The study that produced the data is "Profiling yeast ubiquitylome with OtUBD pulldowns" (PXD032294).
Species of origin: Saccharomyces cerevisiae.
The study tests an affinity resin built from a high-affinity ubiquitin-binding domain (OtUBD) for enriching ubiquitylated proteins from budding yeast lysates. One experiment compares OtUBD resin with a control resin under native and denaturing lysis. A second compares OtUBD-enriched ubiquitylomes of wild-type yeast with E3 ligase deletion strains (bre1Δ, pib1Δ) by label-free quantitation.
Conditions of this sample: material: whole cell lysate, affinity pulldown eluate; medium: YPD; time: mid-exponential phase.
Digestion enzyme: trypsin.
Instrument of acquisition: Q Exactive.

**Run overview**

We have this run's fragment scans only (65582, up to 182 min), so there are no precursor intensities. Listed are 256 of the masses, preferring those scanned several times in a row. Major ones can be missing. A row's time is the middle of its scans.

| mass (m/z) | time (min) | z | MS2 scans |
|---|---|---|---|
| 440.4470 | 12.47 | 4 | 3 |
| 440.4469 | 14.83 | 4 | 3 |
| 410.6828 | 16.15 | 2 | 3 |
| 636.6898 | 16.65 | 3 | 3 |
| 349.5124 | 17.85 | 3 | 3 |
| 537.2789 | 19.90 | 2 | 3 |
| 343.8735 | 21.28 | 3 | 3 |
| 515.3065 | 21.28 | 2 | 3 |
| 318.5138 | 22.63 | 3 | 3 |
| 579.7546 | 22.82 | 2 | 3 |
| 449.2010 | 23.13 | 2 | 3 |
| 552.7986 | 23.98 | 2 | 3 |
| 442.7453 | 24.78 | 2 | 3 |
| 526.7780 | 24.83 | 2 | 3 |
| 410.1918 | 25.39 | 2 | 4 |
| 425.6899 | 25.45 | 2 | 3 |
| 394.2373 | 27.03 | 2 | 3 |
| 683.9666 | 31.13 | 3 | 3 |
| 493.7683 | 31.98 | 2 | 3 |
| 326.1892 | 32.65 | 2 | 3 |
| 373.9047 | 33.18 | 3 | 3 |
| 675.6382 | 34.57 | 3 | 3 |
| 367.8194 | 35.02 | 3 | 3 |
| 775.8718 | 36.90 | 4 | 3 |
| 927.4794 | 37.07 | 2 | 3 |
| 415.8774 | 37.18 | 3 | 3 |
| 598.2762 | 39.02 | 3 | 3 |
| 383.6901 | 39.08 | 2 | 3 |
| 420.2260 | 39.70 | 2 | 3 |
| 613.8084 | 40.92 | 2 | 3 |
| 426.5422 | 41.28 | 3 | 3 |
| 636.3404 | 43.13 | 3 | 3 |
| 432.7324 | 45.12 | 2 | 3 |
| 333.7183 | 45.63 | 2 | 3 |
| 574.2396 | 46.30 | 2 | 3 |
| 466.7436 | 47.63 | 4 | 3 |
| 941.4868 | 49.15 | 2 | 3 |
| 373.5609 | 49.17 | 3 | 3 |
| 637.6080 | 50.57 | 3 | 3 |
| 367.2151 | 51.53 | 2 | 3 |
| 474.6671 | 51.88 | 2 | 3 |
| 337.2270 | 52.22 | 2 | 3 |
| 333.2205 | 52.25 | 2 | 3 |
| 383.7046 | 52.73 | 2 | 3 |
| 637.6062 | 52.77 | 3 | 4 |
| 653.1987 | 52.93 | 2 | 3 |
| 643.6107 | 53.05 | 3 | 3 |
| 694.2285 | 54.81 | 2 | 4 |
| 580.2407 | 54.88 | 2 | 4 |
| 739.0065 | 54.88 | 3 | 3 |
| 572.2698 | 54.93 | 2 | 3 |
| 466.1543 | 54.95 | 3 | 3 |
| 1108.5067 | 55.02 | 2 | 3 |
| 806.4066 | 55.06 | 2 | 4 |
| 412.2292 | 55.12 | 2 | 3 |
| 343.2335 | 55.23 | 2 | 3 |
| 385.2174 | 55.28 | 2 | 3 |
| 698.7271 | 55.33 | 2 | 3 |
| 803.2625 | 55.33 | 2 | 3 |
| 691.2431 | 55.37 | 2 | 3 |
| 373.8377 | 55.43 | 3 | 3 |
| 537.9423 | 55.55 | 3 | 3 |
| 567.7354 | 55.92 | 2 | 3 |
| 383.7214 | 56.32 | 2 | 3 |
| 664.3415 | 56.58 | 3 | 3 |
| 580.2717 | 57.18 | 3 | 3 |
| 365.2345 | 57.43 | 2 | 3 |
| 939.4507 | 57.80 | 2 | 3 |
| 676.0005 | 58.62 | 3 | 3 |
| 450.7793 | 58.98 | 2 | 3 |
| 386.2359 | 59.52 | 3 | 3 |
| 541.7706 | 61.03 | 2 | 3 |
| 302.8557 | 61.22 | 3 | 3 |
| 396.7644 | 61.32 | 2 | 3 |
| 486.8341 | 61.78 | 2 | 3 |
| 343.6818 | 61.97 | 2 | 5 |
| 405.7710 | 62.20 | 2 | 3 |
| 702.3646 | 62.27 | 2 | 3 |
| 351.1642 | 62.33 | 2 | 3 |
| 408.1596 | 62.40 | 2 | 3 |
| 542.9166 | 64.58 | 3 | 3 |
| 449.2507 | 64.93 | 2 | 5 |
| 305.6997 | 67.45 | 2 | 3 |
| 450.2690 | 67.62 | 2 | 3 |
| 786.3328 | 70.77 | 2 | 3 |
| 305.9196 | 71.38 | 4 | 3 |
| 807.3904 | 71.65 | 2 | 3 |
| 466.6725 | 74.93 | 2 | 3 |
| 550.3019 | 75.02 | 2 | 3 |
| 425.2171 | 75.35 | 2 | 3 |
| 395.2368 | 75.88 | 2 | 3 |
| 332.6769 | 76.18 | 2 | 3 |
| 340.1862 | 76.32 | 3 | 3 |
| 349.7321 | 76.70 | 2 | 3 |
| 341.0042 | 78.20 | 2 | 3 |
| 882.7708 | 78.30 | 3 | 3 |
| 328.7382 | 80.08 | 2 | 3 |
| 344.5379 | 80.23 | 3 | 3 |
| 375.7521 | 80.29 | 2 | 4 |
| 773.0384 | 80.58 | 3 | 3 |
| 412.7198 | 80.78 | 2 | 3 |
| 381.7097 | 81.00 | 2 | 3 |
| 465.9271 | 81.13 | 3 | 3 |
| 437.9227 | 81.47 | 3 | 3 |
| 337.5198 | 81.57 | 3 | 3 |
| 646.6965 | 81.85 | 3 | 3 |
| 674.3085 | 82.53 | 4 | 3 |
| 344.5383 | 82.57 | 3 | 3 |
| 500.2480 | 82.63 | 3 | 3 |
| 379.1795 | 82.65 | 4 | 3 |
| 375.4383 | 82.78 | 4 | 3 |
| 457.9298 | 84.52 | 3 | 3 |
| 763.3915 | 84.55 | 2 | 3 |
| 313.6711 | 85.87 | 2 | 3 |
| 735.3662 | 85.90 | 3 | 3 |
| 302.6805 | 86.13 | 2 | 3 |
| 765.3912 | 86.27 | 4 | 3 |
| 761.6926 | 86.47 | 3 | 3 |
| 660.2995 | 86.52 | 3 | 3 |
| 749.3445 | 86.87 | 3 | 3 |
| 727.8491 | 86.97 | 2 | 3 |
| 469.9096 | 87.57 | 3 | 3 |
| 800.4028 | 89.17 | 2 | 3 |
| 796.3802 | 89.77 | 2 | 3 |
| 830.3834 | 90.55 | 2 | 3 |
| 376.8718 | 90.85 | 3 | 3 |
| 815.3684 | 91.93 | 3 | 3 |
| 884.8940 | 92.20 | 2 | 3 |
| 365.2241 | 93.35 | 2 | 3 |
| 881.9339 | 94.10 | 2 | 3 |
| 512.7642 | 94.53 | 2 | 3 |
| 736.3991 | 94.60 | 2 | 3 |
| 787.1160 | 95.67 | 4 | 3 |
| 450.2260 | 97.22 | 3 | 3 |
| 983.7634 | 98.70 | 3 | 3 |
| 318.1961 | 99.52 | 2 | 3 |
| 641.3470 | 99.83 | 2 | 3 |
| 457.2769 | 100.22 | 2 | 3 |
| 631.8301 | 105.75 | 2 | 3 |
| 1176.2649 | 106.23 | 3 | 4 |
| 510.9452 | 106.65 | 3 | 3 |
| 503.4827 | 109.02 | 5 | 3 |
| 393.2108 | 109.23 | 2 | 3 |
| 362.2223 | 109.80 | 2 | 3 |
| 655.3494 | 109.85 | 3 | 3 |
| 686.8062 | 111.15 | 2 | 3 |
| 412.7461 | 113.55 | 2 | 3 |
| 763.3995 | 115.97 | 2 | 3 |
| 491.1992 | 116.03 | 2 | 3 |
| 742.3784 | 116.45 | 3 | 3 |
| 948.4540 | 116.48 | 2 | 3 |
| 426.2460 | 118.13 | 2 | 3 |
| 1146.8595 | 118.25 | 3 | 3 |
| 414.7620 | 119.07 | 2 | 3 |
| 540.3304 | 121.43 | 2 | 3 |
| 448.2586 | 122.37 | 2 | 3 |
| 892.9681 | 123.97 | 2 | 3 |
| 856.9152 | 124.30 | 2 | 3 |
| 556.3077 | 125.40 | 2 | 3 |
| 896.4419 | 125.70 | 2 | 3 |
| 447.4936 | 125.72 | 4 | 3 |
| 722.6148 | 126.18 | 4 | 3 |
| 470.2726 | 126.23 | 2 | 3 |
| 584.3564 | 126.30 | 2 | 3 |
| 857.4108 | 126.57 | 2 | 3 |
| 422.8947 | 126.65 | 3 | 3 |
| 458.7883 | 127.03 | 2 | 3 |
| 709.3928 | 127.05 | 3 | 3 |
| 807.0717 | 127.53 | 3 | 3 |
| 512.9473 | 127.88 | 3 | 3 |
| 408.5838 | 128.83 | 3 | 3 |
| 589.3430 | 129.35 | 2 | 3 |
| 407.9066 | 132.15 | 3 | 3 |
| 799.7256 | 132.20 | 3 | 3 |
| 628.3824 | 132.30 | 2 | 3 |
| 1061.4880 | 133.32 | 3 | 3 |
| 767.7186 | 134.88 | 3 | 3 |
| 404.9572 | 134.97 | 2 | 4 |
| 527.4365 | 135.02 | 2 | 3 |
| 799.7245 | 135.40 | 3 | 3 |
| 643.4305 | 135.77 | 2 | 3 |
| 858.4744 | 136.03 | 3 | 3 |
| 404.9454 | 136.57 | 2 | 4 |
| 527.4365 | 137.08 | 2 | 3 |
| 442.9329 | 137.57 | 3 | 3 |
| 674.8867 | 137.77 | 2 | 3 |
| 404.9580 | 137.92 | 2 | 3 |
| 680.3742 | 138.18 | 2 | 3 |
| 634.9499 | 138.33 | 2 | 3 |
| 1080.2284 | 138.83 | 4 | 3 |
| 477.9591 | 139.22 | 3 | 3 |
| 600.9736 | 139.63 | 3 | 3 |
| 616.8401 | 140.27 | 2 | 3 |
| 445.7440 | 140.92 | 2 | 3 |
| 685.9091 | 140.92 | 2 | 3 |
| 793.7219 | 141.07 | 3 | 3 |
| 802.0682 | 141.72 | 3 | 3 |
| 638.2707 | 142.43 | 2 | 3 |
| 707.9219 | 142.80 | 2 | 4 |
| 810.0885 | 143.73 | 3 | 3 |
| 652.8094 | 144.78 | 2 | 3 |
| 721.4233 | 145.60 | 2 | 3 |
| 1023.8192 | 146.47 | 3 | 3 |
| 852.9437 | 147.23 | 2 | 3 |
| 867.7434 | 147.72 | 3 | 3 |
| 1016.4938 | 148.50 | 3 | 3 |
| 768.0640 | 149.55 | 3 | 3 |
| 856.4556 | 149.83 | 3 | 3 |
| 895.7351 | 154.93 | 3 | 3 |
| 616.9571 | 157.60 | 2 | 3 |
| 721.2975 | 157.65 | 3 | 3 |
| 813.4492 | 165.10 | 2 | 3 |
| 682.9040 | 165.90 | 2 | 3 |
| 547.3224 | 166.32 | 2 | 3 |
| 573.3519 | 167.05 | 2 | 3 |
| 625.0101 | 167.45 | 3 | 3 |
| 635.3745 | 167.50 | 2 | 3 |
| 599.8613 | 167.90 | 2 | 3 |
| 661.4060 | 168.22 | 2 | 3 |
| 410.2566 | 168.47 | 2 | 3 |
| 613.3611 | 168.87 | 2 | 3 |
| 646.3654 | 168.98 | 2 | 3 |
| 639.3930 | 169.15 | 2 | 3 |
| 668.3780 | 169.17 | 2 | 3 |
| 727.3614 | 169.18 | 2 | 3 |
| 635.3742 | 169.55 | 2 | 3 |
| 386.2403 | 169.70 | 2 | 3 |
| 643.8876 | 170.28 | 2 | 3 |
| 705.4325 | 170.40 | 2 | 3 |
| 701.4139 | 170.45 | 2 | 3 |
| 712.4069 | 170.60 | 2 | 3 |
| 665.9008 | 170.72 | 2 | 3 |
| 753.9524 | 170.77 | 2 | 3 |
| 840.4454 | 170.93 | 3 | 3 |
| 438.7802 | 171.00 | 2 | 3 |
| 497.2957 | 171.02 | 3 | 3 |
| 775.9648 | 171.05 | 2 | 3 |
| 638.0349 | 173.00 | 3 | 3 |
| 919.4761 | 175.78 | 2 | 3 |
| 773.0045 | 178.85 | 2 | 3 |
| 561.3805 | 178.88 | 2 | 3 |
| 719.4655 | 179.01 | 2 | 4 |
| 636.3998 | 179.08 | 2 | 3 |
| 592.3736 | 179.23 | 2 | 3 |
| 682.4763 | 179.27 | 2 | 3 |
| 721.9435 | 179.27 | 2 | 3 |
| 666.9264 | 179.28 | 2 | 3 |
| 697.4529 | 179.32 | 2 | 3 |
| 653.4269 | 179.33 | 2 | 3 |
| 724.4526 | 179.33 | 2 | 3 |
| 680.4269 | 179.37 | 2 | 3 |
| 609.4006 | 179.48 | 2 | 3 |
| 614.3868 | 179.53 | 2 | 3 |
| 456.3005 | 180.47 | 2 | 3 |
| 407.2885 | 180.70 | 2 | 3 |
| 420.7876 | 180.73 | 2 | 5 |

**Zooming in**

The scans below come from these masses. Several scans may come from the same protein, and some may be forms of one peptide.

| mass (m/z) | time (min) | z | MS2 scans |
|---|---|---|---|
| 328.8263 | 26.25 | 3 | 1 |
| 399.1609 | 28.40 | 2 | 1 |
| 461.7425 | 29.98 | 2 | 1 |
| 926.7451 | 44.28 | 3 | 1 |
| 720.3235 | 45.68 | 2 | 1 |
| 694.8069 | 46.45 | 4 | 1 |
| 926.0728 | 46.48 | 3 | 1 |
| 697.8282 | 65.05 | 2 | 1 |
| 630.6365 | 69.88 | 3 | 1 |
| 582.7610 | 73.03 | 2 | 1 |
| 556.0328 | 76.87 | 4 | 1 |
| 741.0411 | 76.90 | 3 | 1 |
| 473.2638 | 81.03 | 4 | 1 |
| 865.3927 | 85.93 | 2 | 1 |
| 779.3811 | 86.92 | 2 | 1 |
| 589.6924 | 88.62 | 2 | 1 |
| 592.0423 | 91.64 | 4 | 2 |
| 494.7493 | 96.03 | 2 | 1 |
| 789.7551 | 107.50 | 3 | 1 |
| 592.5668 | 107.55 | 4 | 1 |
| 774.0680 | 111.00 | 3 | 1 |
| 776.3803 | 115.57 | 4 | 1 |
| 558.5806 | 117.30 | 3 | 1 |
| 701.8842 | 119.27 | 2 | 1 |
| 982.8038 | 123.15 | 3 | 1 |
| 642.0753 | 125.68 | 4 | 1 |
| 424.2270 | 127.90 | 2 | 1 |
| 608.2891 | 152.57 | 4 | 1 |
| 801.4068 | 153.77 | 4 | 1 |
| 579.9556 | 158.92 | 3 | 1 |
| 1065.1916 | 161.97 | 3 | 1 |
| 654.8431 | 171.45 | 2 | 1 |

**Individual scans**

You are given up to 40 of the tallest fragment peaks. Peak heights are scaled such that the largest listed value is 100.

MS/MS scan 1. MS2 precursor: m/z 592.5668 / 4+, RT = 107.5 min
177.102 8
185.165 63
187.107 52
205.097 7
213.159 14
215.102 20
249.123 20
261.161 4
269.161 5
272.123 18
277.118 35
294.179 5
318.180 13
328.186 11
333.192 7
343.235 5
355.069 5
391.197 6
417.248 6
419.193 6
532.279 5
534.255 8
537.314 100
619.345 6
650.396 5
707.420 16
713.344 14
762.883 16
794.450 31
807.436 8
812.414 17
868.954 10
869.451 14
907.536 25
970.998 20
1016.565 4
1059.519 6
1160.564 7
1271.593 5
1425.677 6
Proposed peptides:
1) LVDVGFLVVHQTHDKEQQFK - confident, 99%
Annotation:
185.165: a2
213.159: b2
272.123: internal DVG
294.179: y2
318.180: internal GFL
328.186: b3
417.248: internal VGFL
419.193: internal DVGF
713.344: y11^2+
762.883: y12^2+
807.436: y6
812.414: y13^2+
868.954: y14^2+
869.451: y14^2+ M+1
970.998: y16^2+
1059.519: y8
1160.564: y9
1271.593: y10-NH3
1425.677: y11

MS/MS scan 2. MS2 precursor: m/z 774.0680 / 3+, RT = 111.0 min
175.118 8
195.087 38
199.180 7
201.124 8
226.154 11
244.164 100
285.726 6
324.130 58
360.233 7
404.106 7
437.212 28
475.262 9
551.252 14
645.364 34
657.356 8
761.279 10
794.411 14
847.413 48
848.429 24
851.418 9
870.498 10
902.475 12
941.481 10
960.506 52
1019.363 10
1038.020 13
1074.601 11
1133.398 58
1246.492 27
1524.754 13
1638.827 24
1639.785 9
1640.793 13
Proposed peptides:
1) GHELPVKEGYESVVHALNDPK as its M+2 isotope - fairly confident, 90%
Annotation:
195.087: b2
226.154: y2-H2O
244.164: y2
324.130: b3
437.212: b4
657.356: y6
794.411: y7
941.481: y17^2+
1038.020: b19^2+
1524.754: b14

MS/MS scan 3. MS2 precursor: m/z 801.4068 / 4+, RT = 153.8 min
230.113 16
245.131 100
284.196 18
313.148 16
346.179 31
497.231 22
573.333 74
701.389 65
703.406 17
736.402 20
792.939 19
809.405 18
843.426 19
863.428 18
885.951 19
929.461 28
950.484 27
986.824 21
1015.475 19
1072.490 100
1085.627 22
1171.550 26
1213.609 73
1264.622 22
Proposed peptides:
1) MITAGTTTPGKEDEGELRDDIASLQGLLDR - fairly confident, 90%
Annotation:
230.113: internal TAG
245.131: b2
284.196: internal GLL
346.179: b3
573.333: y5
701.389: y6
736.402: y13^2+
792.939: y14^2+
809.405: y22^3+
929.461: y26^3+
950.484: y17^2+
986.824: y28^3+
1085.627: y10
1213.609: y22^2+

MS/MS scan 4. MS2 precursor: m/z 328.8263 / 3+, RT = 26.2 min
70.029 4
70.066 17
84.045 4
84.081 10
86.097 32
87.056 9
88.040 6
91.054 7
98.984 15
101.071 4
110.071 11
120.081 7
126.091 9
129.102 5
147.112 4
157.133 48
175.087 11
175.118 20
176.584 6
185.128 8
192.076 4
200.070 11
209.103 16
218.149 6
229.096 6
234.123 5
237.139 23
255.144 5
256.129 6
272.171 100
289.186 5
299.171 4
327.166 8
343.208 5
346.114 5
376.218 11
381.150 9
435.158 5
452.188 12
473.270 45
Proposed peptides:
1) NFAHQDPR - fairly confident, 85%
Annotation:
70.066: immonium P
84.045: immonium Q-NH3
87.056: a1
88.040: immonium D
101.071: immonium Q
110.071: immonium H
120.081: immonium F
175.118: y1
234.123: a2
255.144: y2-NH3
272.171: y2
381.150: internal HQD
452.188: internal AHQD

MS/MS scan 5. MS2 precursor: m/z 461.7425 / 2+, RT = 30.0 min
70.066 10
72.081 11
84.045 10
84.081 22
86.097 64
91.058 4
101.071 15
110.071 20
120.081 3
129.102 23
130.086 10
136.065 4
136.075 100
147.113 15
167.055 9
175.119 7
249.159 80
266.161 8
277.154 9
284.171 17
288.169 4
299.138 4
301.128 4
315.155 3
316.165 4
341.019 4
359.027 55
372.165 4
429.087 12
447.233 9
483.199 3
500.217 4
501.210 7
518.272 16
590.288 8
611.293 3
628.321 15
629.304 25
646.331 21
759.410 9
Proposed peptides:
1) YIQAYHK - confident, 99%
Annotation:
84.045: immonium Q-NH3
84.081: immonium K-NH3
86.097: immonium L/I
101.071: immonium Q
110.071: immonium H
129.102: y1-H2O
130.086: y1-NH3
136.075: immonium Y
147.113: y1
249.159: a2
266.161: y2-H2O
277.154: b2
284.171: y2
301.128: internal YH
315.155: y5-NH3^2+
372.165: internal AYH
447.233: y3
518.272: y4
629.304: y5-NH3
646.331: y5
759.410: y6

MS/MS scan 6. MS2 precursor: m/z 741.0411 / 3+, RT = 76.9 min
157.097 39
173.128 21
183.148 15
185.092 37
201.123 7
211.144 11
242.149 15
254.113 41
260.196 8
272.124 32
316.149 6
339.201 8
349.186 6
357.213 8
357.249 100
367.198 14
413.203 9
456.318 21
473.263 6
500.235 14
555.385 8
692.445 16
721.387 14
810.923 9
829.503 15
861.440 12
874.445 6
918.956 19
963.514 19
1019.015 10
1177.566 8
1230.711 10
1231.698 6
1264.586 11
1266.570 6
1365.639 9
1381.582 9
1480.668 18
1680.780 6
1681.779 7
Proposed peptides:
1) SPSIDTSSSESNSLHHVVPIK - confident, 99%
Annotation:
157.097: a2
173.128: internal SI-CO
183.148: internal PI-CO
185.092: b2
201.123: internal SI
211.144: internal PI
254.113: b3-H2O
260.196: y2
272.124: b3
316.149: internal SID
357.249: y3
367.198: b4-H2O
413.203: internal PSID
456.318: y4
473.263: internal HHVV
500.235: b5
555.385: y5
692.445: y6
810.923: y15^2+
829.503: y7
861.440: y16^2+
918.956: y17^2+
1019.015: y19^2+

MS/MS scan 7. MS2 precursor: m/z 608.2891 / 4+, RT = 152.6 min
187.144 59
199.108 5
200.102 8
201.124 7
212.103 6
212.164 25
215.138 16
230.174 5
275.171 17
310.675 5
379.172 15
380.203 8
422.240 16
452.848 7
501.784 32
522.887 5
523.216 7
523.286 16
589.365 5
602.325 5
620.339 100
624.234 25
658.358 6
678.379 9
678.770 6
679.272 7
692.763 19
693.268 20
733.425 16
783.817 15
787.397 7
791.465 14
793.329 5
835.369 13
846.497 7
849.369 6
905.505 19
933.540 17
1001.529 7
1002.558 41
Proposed peptides: unknown

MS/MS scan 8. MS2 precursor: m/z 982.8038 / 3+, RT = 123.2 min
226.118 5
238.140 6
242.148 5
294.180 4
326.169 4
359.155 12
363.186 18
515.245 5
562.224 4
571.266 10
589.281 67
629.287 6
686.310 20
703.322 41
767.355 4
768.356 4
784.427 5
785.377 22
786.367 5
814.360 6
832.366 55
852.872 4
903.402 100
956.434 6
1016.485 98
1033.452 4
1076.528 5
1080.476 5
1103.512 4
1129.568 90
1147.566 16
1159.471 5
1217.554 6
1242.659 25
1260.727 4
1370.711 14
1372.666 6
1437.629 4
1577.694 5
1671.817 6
Proposed peptides:
1) GVDKDGNVGNFNETEQILLAENPESEK - confident, 99%
Annotation:
242.148: internal QI
359.155: internal DKD
363.186: y3
515.245: b5
571.266: y5-H2O
589.281: y5
686.310: b7
703.322: y6
768.356: b8-NH3
785.377: b8
814.360: y7-H2O
832.366: y7
852.872: b16^2+
903.402: y8
956.434: b10
1016.485: y9
1103.512: b11
1129.568: y10
1217.554: b12
1242.659: y11
1370.711: y12

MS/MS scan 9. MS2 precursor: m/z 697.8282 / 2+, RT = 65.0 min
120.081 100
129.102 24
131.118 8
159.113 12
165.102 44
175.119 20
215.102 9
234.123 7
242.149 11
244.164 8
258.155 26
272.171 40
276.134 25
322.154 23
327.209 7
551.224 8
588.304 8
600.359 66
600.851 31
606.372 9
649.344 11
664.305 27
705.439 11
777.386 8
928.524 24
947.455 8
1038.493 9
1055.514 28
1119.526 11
Proposed peptides:
1) FQNNNILNDM(ox)R - confident, 99%
Annotation:
120.081: immonium F
175.119: y1
258.155: y2-CH4SO
276.134: b2
322.154: y2
551.224: y4
664.305: y5
777.386: y6
1119.526: y9

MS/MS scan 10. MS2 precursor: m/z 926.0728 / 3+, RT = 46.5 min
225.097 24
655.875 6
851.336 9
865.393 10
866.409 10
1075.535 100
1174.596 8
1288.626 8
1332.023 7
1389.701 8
Proposed peptides:
1) HSDSYSDNETNHTNVPISSTGGTNNK - tentative, 60%
Annotation:
225.097: b2
851.336: b15^2+
865.393: y9
1075.535: y11
1174.596: y12
1288.626: y13
1389.701: y14

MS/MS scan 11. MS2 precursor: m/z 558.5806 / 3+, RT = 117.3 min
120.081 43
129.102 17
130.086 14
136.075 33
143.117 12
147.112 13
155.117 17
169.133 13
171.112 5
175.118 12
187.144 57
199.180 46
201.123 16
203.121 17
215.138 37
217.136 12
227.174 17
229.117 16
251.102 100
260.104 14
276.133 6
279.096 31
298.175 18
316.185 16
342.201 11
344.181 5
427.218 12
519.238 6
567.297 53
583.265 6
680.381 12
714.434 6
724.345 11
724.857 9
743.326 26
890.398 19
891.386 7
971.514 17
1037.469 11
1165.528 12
Proposed peptides:
1) DYVMGAFFSHDQEK - confident, 99%
Annotation:
120.081: immonium F
129.102: y1-H2O
130.086: y1-NH3
136.075: immonium Y
147.112: y1
251.102: a2
260.104: internal MGA
276.133: internal GAF
279.096: b2
519.238: y4
583.265: y10^2+
743.326: y6
890.398: y7
1037.469: y8
1165.528: y10

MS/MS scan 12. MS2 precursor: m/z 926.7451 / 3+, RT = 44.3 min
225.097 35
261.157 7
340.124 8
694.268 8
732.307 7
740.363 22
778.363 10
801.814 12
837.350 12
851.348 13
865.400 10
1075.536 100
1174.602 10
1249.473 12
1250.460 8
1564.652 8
Proposed peptides:
1) HSDSYSDNETNHTNVPISSTGGTNNK as its M+2 isotope - fairly confident, 90%
Annotation:
225.097: b2
261.157: y2
340.124: b3
694.268: b12^2+
778.363: y8
801.814: b14^2+
851.348: b15^2+
865.400: y9
1075.536: y11
1174.602: y12
1250.460: b11

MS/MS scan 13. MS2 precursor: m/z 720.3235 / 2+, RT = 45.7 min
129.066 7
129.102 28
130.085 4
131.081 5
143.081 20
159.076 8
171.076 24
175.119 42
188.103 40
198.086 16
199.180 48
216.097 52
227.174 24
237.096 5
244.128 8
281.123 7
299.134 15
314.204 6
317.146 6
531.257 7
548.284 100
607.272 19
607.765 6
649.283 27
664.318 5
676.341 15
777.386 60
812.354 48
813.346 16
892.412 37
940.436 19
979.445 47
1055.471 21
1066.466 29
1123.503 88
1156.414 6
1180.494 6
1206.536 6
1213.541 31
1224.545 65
Proposed peptides:
1) NTTGSSDTQPFER - confident, 99%
Annotation:
131.081: internal TG-CO
159.076: internal TG
175.119: y1
188.103: a2
198.086: b2-H2O
216.097: b2
299.134: b3-H2O
317.146: b3
531.257: y4-NH3
548.284: y4
676.341: y5
777.386: y6
892.412: y7
979.445: y8
1066.466: y9
1123.503: y10
1206.536: y11-H2O
1224.545: y11

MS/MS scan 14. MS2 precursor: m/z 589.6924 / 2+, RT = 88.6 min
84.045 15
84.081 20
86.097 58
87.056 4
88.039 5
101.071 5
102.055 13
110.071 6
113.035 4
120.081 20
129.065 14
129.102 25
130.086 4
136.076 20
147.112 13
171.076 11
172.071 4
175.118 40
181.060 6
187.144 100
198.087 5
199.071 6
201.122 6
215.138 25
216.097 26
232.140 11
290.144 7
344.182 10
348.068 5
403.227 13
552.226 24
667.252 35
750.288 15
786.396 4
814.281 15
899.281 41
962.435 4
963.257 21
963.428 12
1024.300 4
Proposed peptides:
1) TNC(mmts)M(ox)DC(mmts)LDR - confident, 99%
Annotation:
86.097: immonium L/I
87.056: immonium N
88.039: immonium D
175.118: y1
198.087: b2-H2O
199.071: b2-NH3
216.097: b2
290.144: y2
348.068: b3-NH3
403.227: y3
552.226: y4
667.252: y5
750.288: y6-CH4SO
814.281: y6
899.281: y7-CH4SO

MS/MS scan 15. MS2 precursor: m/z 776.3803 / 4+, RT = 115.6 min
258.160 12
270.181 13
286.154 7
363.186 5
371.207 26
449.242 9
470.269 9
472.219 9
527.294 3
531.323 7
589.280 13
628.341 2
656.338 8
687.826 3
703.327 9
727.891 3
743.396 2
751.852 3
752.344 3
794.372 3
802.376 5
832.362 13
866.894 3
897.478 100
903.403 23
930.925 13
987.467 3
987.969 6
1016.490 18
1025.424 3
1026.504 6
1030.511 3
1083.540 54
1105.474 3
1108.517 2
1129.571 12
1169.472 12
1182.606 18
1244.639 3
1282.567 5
Compared with scan 8, this peptide measures about 156.10 Da heavier. Recurring here: scan 8's y3, y5, y6, y7, y8, y9 and y10. Shifted by that mass, divided by the ion's charge: that scan's b16^2+ to 930.925 (b17^2+ here).
Proposed peptides:
1) RGVDKDGNVGNFNETEQILLAENPESEK - fairly confident, 90%
Annotation:
363.186: y3
589.280: y5
703.327: y6
751.852: b14^2+
802.376: b15^2+
832.362: y7
866.894: b16^2+
903.403: y8
930.925: b17^2+
987.467: b18^2+
987.969: b18^2+ M+1
1016.490: y9
1129.571: y10

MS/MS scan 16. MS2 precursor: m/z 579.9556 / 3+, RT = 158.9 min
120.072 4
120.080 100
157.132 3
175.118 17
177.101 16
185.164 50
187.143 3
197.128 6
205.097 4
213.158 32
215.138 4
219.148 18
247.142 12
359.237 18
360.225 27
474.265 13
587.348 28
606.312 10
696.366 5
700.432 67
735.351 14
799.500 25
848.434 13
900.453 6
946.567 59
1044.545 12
Proposed peptides:
1) GFFNNNPVIEFFHR - confident, 99%
Annotation:
120.080: immonium F
175.118: y1
177.101: a2
205.097: b2
606.312: y4
735.351: y5
848.434: y6
1044.545: y8
Probable second peptide in the scan: LVFVIIDALR (2+, m/z 579.87): b2 213.158, y3 359.237, b3 360.225, y4 474.265, y5 587.348, y6 700.432, y7 799.500, y8 946.567

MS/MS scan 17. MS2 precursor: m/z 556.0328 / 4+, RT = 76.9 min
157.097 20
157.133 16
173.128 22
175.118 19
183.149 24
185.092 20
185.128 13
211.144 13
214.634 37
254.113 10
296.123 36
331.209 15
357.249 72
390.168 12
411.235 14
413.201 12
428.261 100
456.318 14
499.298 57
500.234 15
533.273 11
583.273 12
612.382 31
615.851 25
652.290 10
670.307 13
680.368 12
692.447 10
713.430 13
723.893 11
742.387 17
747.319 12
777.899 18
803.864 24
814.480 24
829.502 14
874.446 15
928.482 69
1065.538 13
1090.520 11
The same neutral mass as scan 6, in a different charge state and at about the same time. Recurring here: scan 6's b2, b5, y3, y4, y6 and y7.
Proposed peptides:
1) SPSIDTSSSESNSLHHVVPIK - fairly confident, 90%
Annotation:
157.097: a2
185.092: b2
254.113: b3-H2O
357.249: y3
413.201: internal PSID
456.318: y4
500.234: b5
583.273: b6-H2O
615.851: y11^2+
670.307: b7-H2O
680.368: y12^2+
692.447: y6
723.893: y13^2+
829.502: y7

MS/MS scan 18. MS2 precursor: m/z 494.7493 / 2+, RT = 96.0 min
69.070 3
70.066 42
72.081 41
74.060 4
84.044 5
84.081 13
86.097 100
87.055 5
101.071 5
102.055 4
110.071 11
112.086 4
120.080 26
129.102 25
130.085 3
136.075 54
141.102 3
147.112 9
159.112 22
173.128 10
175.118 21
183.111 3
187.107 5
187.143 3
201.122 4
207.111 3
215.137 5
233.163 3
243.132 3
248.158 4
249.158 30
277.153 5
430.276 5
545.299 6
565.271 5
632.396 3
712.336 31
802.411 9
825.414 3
Proposed peptides:
1) YLFSTAMR - fairly confident, 95%
Annotation:
74.060: immonium T
86.097: immonium L/I
112.086: immonium R-NH3
120.080: immonium F
136.075: immonium Y
175.118: y1
249.158: a2
277.153: b2
565.271: y5
712.336: y6
825.414: y7

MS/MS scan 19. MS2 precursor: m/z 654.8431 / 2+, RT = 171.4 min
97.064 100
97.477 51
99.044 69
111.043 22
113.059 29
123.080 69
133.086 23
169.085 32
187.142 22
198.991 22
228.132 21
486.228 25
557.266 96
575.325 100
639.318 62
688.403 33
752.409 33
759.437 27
Proposed peptides:
1) (pyro)-QFLNALVM(ox)AFR - fairly confident, 90%
Annotation:
486.228: b4
557.266: b5
639.318: y5
752.409: y6

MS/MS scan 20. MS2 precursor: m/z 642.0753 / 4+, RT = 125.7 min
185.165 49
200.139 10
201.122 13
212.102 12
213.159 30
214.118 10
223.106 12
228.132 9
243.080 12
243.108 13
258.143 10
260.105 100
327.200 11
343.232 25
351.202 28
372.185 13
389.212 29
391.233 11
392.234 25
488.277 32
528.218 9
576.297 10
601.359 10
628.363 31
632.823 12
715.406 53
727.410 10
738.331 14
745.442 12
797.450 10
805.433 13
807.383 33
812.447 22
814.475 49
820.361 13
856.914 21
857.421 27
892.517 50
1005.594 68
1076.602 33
Proposed peptides:
1) HFDQQKELYGDNYLVNLVNQK - fairly confident, 90%
Annotation:
258.143: y2-NH3
327.200: internal LVN
372.185: y3-NH3
389.212: y3
488.277: y4
528.218: b4
601.359: y5
715.406: y6
738.331: b12^2+
797.450: y7-NH3
814.475: y7

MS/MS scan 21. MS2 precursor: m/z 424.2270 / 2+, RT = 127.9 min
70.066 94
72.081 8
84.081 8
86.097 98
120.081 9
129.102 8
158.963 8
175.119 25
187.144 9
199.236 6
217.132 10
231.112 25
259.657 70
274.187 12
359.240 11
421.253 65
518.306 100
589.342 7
Proposed peptides:
1) (pyro)-QFAPFVR - confident, 99%
Annotation:
70.066: immonium P
72.081: immonium V
120.081: immonium F
175.119: y1
231.112: a2
259.657: y4^2+
274.187: y2
421.253: y3
518.306: y4
589.342: y5

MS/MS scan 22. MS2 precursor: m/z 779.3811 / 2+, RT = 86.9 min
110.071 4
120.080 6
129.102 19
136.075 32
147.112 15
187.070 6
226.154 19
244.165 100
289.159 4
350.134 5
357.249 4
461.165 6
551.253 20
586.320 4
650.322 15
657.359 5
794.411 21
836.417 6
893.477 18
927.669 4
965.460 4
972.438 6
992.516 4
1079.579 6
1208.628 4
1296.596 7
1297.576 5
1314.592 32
Proposed peptides:
1) EGYESVVHALNDPK - confident, 99%
Annotation:
110.071: immonium H
129.102: y1-H2O
136.075: immonium Y
147.112: y1
187.070: b2
226.154: y2-H2O
244.165: y2
350.134: b3
461.165: b4-H2O
586.320: y5
657.359: y6
794.411: y7
893.477: y8
972.438: b9
1079.579: y10
1208.628: y11
1296.596: b12-H2O
1297.576: b12-NH3
1314.592: b12

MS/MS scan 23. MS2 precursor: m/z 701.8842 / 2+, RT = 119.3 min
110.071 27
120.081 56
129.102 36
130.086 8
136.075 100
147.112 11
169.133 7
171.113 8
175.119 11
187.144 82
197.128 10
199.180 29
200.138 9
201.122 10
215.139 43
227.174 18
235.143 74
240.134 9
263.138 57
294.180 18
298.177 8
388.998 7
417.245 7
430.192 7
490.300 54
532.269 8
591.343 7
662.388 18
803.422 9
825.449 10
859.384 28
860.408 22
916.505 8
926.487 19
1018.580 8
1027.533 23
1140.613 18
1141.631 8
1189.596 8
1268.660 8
Proposed peptides:
1) VYLTTYATPVFK - confident, 99%
Annotation:
120.081: immonium F
129.102: y1-H2O
130.086: y1-NH3
136.075: immonium Y
147.112: y1
169.133: internal PV-CO
187.144: internal LT-CO
197.128: internal PV
215.139: internal LT
235.143: a2
263.138: b2
294.180: y2
490.300: y4
591.343: y5
662.388: y6
825.449: y7
926.487: y8
1027.533: y9
1140.613: y10

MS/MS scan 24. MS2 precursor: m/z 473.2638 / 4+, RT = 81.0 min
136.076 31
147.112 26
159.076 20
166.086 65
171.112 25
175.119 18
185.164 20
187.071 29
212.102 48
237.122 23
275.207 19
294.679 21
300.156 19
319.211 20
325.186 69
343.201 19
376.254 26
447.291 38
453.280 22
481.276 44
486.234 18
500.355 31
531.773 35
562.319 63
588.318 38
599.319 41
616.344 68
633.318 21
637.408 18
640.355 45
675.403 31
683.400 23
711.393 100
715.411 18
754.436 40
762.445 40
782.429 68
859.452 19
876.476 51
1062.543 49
Proposed peptides:
1) YKPNLVLGENSLDATKK - confident, 99%
Annotation:
136.076: immonium Y
147.112: y1
159.076: internal GE-CO
171.112: internal LG
187.071: internal GE
212.102: internal PN
275.207: y2
300.156: internal LGE
325.186: internal PNL
376.254: y3
447.291: y4
453.280: internal KPNL
486.234: b4-NH3
531.773: y10^2+
562.319: y5
588.318: y11^2+
599.319: b5-NH3
616.344: b5
675.403: y6
715.411: b6
859.452: y8-NH3
876.476: y8
1062.543: y10

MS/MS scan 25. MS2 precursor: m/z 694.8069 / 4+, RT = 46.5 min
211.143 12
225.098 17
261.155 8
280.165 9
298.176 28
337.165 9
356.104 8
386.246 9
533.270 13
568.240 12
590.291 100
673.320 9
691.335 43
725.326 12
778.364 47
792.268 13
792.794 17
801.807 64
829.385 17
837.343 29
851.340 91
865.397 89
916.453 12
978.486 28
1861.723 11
Proposed peptides:
1) HSDSYSDNETNHTNVPISSTGGTNNK - fairly confident, 90%
Annotation:
211.143: internal PI
225.098: b2
261.155: y2
280.165: internal PIS-H2O
298.176: internal PIS
337.165: y7-H2O^2+
533.270: y5
590.291: y6
673.320: y7-H2O
691.335: y7
778.364: y8
792.268: b7
792.794: b14-H2O^2+
801.807: b14^2+
851.340: b15^2+
865.397: y9
978.486: y10

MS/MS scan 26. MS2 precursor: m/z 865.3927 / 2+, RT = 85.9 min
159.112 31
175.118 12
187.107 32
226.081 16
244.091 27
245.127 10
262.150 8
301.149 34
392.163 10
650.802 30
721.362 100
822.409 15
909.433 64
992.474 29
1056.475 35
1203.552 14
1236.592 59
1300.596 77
Proposed peptides:
1) SVNEPFM(ox)STPNTFSR - confident, 99%
Annotation:
159.112: a2
175.118: y1
187.107: b2
226.081: internal NE-H2O
244.091: internal NE
245.127: y2-NH3
262.150: y2
301.149: b3
392.163: internal PFM(ox)
650.802: y11^2+
721.362: y6
822.409: y7
909.433: y8
992.474: y9-CH4SO
1056.475: y9
1203.552: y10
1236.592: y11-CH4SO
1300.596: y11

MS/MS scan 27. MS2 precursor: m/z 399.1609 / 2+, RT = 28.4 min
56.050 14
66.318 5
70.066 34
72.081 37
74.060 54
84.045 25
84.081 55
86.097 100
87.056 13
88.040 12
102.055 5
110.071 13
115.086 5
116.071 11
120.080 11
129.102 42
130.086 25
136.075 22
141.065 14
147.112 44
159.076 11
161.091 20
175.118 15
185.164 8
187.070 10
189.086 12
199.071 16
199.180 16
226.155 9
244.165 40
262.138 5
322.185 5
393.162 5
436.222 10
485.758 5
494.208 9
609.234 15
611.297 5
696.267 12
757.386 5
Proposed peptides:
1) TSDTC(mmts)PK - confident, 99%
Annotation:
70.066: immonium P
74.060: a1
84.081: immonium K-NH3
88.040: immonium D
129.102: y1-H2O
130.086: y1-NH3
147.112: y1
161.091: a2
189.086: b2
226.155: y2-H2O
244.165: y2
393.162: y3
494.208: y4
609.234: y5
696.267: y6

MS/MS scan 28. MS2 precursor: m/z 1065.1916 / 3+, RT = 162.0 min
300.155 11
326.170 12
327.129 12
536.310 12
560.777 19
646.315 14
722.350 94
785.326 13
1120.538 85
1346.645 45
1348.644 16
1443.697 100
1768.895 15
Proposed peptides:
1) ENTEESIIADLPLPDLPPEPPTELSDSFK - tentative, 60%
Annotation:
300.155: internal IAD
326.170: internal DLP
327.129: b3-H2O
536.310: internal PLPDL
560.777: y10^2+
722.350: y13^2+
785.326: b7-H2O
1120.538: y10
1346.645: y12
1443.697: y13

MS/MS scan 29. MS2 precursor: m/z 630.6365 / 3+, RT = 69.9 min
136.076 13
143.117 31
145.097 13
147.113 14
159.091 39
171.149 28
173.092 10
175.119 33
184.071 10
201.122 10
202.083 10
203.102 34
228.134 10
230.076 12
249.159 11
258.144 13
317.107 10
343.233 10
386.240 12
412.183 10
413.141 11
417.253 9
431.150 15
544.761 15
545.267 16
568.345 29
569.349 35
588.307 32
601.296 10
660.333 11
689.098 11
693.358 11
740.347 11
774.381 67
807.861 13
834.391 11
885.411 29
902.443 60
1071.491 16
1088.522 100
Proposed peptides:
1) SGLNDNSIWQNNENKR as its M+1 isotope - confident, 98%
Annotation:
159.091: immonium W
175.119: y1
184.071: internal NS-H2O
201.122: internal SI
202.083: internal NS
228.134: internal LN
230.076: internal ND
258.144: b3
317.107: internal DNS
417.253: y3
431.150: internal NDNS
544.761: y8^2+
545.267: y8^2+ M+1
601.296: y9^2+
660.333: y5
774.381: y6
807.861: y13-NH3^2+
885.411: y7-NH3
902.443: y7
1071.491: y8-NH3
1088.522: y8

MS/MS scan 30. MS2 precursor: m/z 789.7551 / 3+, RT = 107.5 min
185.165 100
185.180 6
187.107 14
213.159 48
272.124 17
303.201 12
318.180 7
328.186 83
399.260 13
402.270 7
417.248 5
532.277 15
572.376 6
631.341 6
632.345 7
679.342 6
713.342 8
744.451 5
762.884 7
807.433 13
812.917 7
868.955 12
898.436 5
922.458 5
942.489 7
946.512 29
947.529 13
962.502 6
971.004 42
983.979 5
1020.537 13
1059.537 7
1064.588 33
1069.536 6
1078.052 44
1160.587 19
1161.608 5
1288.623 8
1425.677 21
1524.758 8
Same neutral mass as scan 1, at another charge and at about the same time. Shared peaks include that scan's y6, y8, y9, y11, y11^2+, y12^2+, y14^2+ and y16^2+.
Proposed peptides:
1) LVDVGFLVVHQTHDKEQQFK - confident, 99%
Annotation:
185.165: a2
213.159: b2
272.124: internal DVG
318.180: internal GFL
328.186: b3
417.248: internal VGFL
631.341: b6
679.342: y5
713.342: y11^2+
762.884: y12^2+
807.433: y6
868.955: y14^2+
922.458: y7
942.489: y15^2+
962.502: y16-NH3^2+
971.004: y16^2+
1020.537: y17^2+
1059.537: y8
1069.536: y18-NH3^2+
1078.052: y18^2+
1160.587: y9
1288.623: y10
1425.677: y11
1524.758: y12

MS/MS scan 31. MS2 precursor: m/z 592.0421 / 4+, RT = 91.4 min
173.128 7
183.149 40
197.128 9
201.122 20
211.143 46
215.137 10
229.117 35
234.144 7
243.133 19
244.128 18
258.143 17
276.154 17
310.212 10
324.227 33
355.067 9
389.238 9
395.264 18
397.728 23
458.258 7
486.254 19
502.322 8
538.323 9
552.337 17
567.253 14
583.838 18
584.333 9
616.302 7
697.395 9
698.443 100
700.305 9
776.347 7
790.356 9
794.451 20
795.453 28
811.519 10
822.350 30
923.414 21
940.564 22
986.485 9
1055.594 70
Proposed peptides:
1) LDVPLLAPM(ox)SQSNTHESSHASK - fairly confident, 90%
Annotation:
201.122: a2
229.117: b2
234.144: y2
538.323: b5
616.302: y6
700.305: y13^2+
790.356: y15-CH4SO^2+
822.350: y15^2+
Probable second peptide in the scan: KDEIPVLLEK (2+, m/z 592.35): b2 244.128, y2 276.154, y3 389.238, b4 486.254, y4 502.322, y6 698.443, b7 795.453, y7 811.519, y8 940.564, y9 1055.594

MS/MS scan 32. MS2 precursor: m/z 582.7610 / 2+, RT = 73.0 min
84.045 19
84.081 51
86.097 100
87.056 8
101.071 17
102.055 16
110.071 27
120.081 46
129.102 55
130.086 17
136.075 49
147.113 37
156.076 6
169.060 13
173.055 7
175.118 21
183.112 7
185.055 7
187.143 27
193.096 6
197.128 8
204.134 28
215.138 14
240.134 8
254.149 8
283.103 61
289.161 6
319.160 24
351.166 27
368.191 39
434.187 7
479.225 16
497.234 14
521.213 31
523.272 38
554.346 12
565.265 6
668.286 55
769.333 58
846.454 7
Proposed peptides:
1) (pyro)-QGNITFSDDGK - confident, 99%
Annotation:
84.045: a1
84.081: immonium K-NH3
86.097: immonium L/I
87.056: immonium N
101.071: immonium Q
120.081: immonium F
129.102: y1-H2O
130.086: y1-NH3
147.113: y1
169.060: b2
173.055: internal DG
187.143: internal IT-CO
197.128: internal IT-H2O
204.134: y2
215.138: internal IT
283.103: b3
319.160: y3
434.187: y4
479.225: b5-H2O
497.234: b5
521.213: y5
668.286: y6
769.333: y7

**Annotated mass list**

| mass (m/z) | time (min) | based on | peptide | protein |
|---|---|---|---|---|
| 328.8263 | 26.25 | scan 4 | NFAHQDPR | SAC1 |
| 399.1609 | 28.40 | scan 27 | TSDTC(mmts)PK | TY1B-H (or a close relative) |
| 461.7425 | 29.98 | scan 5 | YIQAYHK | TY1B-H (or a close relative) |
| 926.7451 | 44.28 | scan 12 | HSDSYSDNETNHTNVPISSTGGTNNK as its M+2 isotope | TY1B-H (or a close relative) |
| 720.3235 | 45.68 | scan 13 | NTTGSSDTQPFER | SPT23 |
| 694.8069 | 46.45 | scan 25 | HSDSYSDNETNHTNVPISSTGGTNNK | TY1B-H (or a close relative) |
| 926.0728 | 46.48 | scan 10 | HSDSYSDNETNHTNVPISSTGGTNNK (uncertain) | TY1B-H (or a close relative), if the peptide is right |
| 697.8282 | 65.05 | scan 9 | FQNNNILNDM(ox)R | SPT23 |
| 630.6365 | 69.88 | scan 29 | SGLNDNSIWQNNENKR as its M+1 isotope | SPT23 |
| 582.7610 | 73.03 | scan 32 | (pyro)-QGNITFSDDGK | PWP2 |
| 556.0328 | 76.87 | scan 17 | SPSIDTSSSESNSLHHVVPIK | TY1B-H (or a close relative) |
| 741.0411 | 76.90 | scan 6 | SPSIDTSSSESNSLHHVVPIK | TY1B-H (or a close relative) |
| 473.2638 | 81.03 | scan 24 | YKPNLVLGENSLDATKK | SAC1 |
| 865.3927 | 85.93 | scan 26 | SVNEPFM(ox)STPNTFSR | SPT23 |
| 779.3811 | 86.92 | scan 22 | EGYESVVHALNDPK | SAC1 |
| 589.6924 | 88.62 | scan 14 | TNC(mmts)M(ox)DC(mmts)LDR | SAC1 |
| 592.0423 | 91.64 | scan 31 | LDVPLLAPM(ox)SQSNTHESSHASK | TY1B-H (or a close relative) |
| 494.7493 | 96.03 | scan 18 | YLFSTAMR | PWP2 |
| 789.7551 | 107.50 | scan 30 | LVDVGFLVVHQTHDKEQQFK | SAC1 |
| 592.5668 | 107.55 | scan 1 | LVDVGFLVVHQTHDKEQQFK | SAC1 |
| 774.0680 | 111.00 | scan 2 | GHELPVKEGYESVVHALNDPK as its M+2 isotope | SAC1 |
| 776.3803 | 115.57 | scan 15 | RGVDKDGNVGNFNETEQILLAENPESEK | SAC1 |
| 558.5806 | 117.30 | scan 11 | DYVMGAFFSHDQEK | PWP2 |
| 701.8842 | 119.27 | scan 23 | VYLTTYATPVFK | ECM30 |
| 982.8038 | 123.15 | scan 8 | GVDKDGNVGNFNETEQILLAENPESEK | SAC1 |
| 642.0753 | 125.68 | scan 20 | HFDQQKELYGDNYLVNLVNQK | SAC1 |
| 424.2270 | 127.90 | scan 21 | (pyro)-QFAPFVR | PWP2 |
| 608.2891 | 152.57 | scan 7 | unlabelled | - |
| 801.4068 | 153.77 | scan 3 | MITAGTTTPGKEDEGELRDDIASLQGLLDR | SPT23 |
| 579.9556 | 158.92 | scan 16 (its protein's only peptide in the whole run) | GFFNNNPVIEFFHR | YBL039W-B (rests on one peptide) |
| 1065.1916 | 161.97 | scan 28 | ENTEESIIADLPLPDLPPEPPTELSDSFK (uncertain) | TY1B-H (or a close relative), if the peptide is right |
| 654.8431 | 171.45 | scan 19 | (pyro)-QFLNALVM(ox)AFR | PWP2 |

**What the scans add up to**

- Scans 1, 2, 4, 8, 14, 15, 20, 22, 24 and 30: 9 peptides of Phosphatidylinositol-3-phosphatase SAC1 (SAC1, P32368). These scans cover residues 167-174, 219-246, 271-329, 390-398 and 585-604 of its 623 residues.
- Scans 3, 9, 13, 26 and 29: 5 peptides of Protein SPT23 (SPT23, P35210). These scans cover residues 60-89, 226-241, 468-482, 812-824 and 1070-1080 of its 1082 residues.
- Scans 5, 6, 12, 17, 25, 27 and 31: 5 peptides of Transposon Ty1-H Gag-Pol polyprotein (TY1B-H, O13535). These scans cover residues 1061-1082, 1088-1113, 1131-1158 and 1288-1294 of its 1793 residues. Each could also come from a close relative. Scans 10 and 28 may belong here too.
- Scans 11, 18, 19, 21 and 32: 5 peptides of Periodic tryptophan protein 2 (PWP2, P25635). These scans cover residues 17-27, 132-138, 192-205, 734-744 and 815-822 of its 923 residues.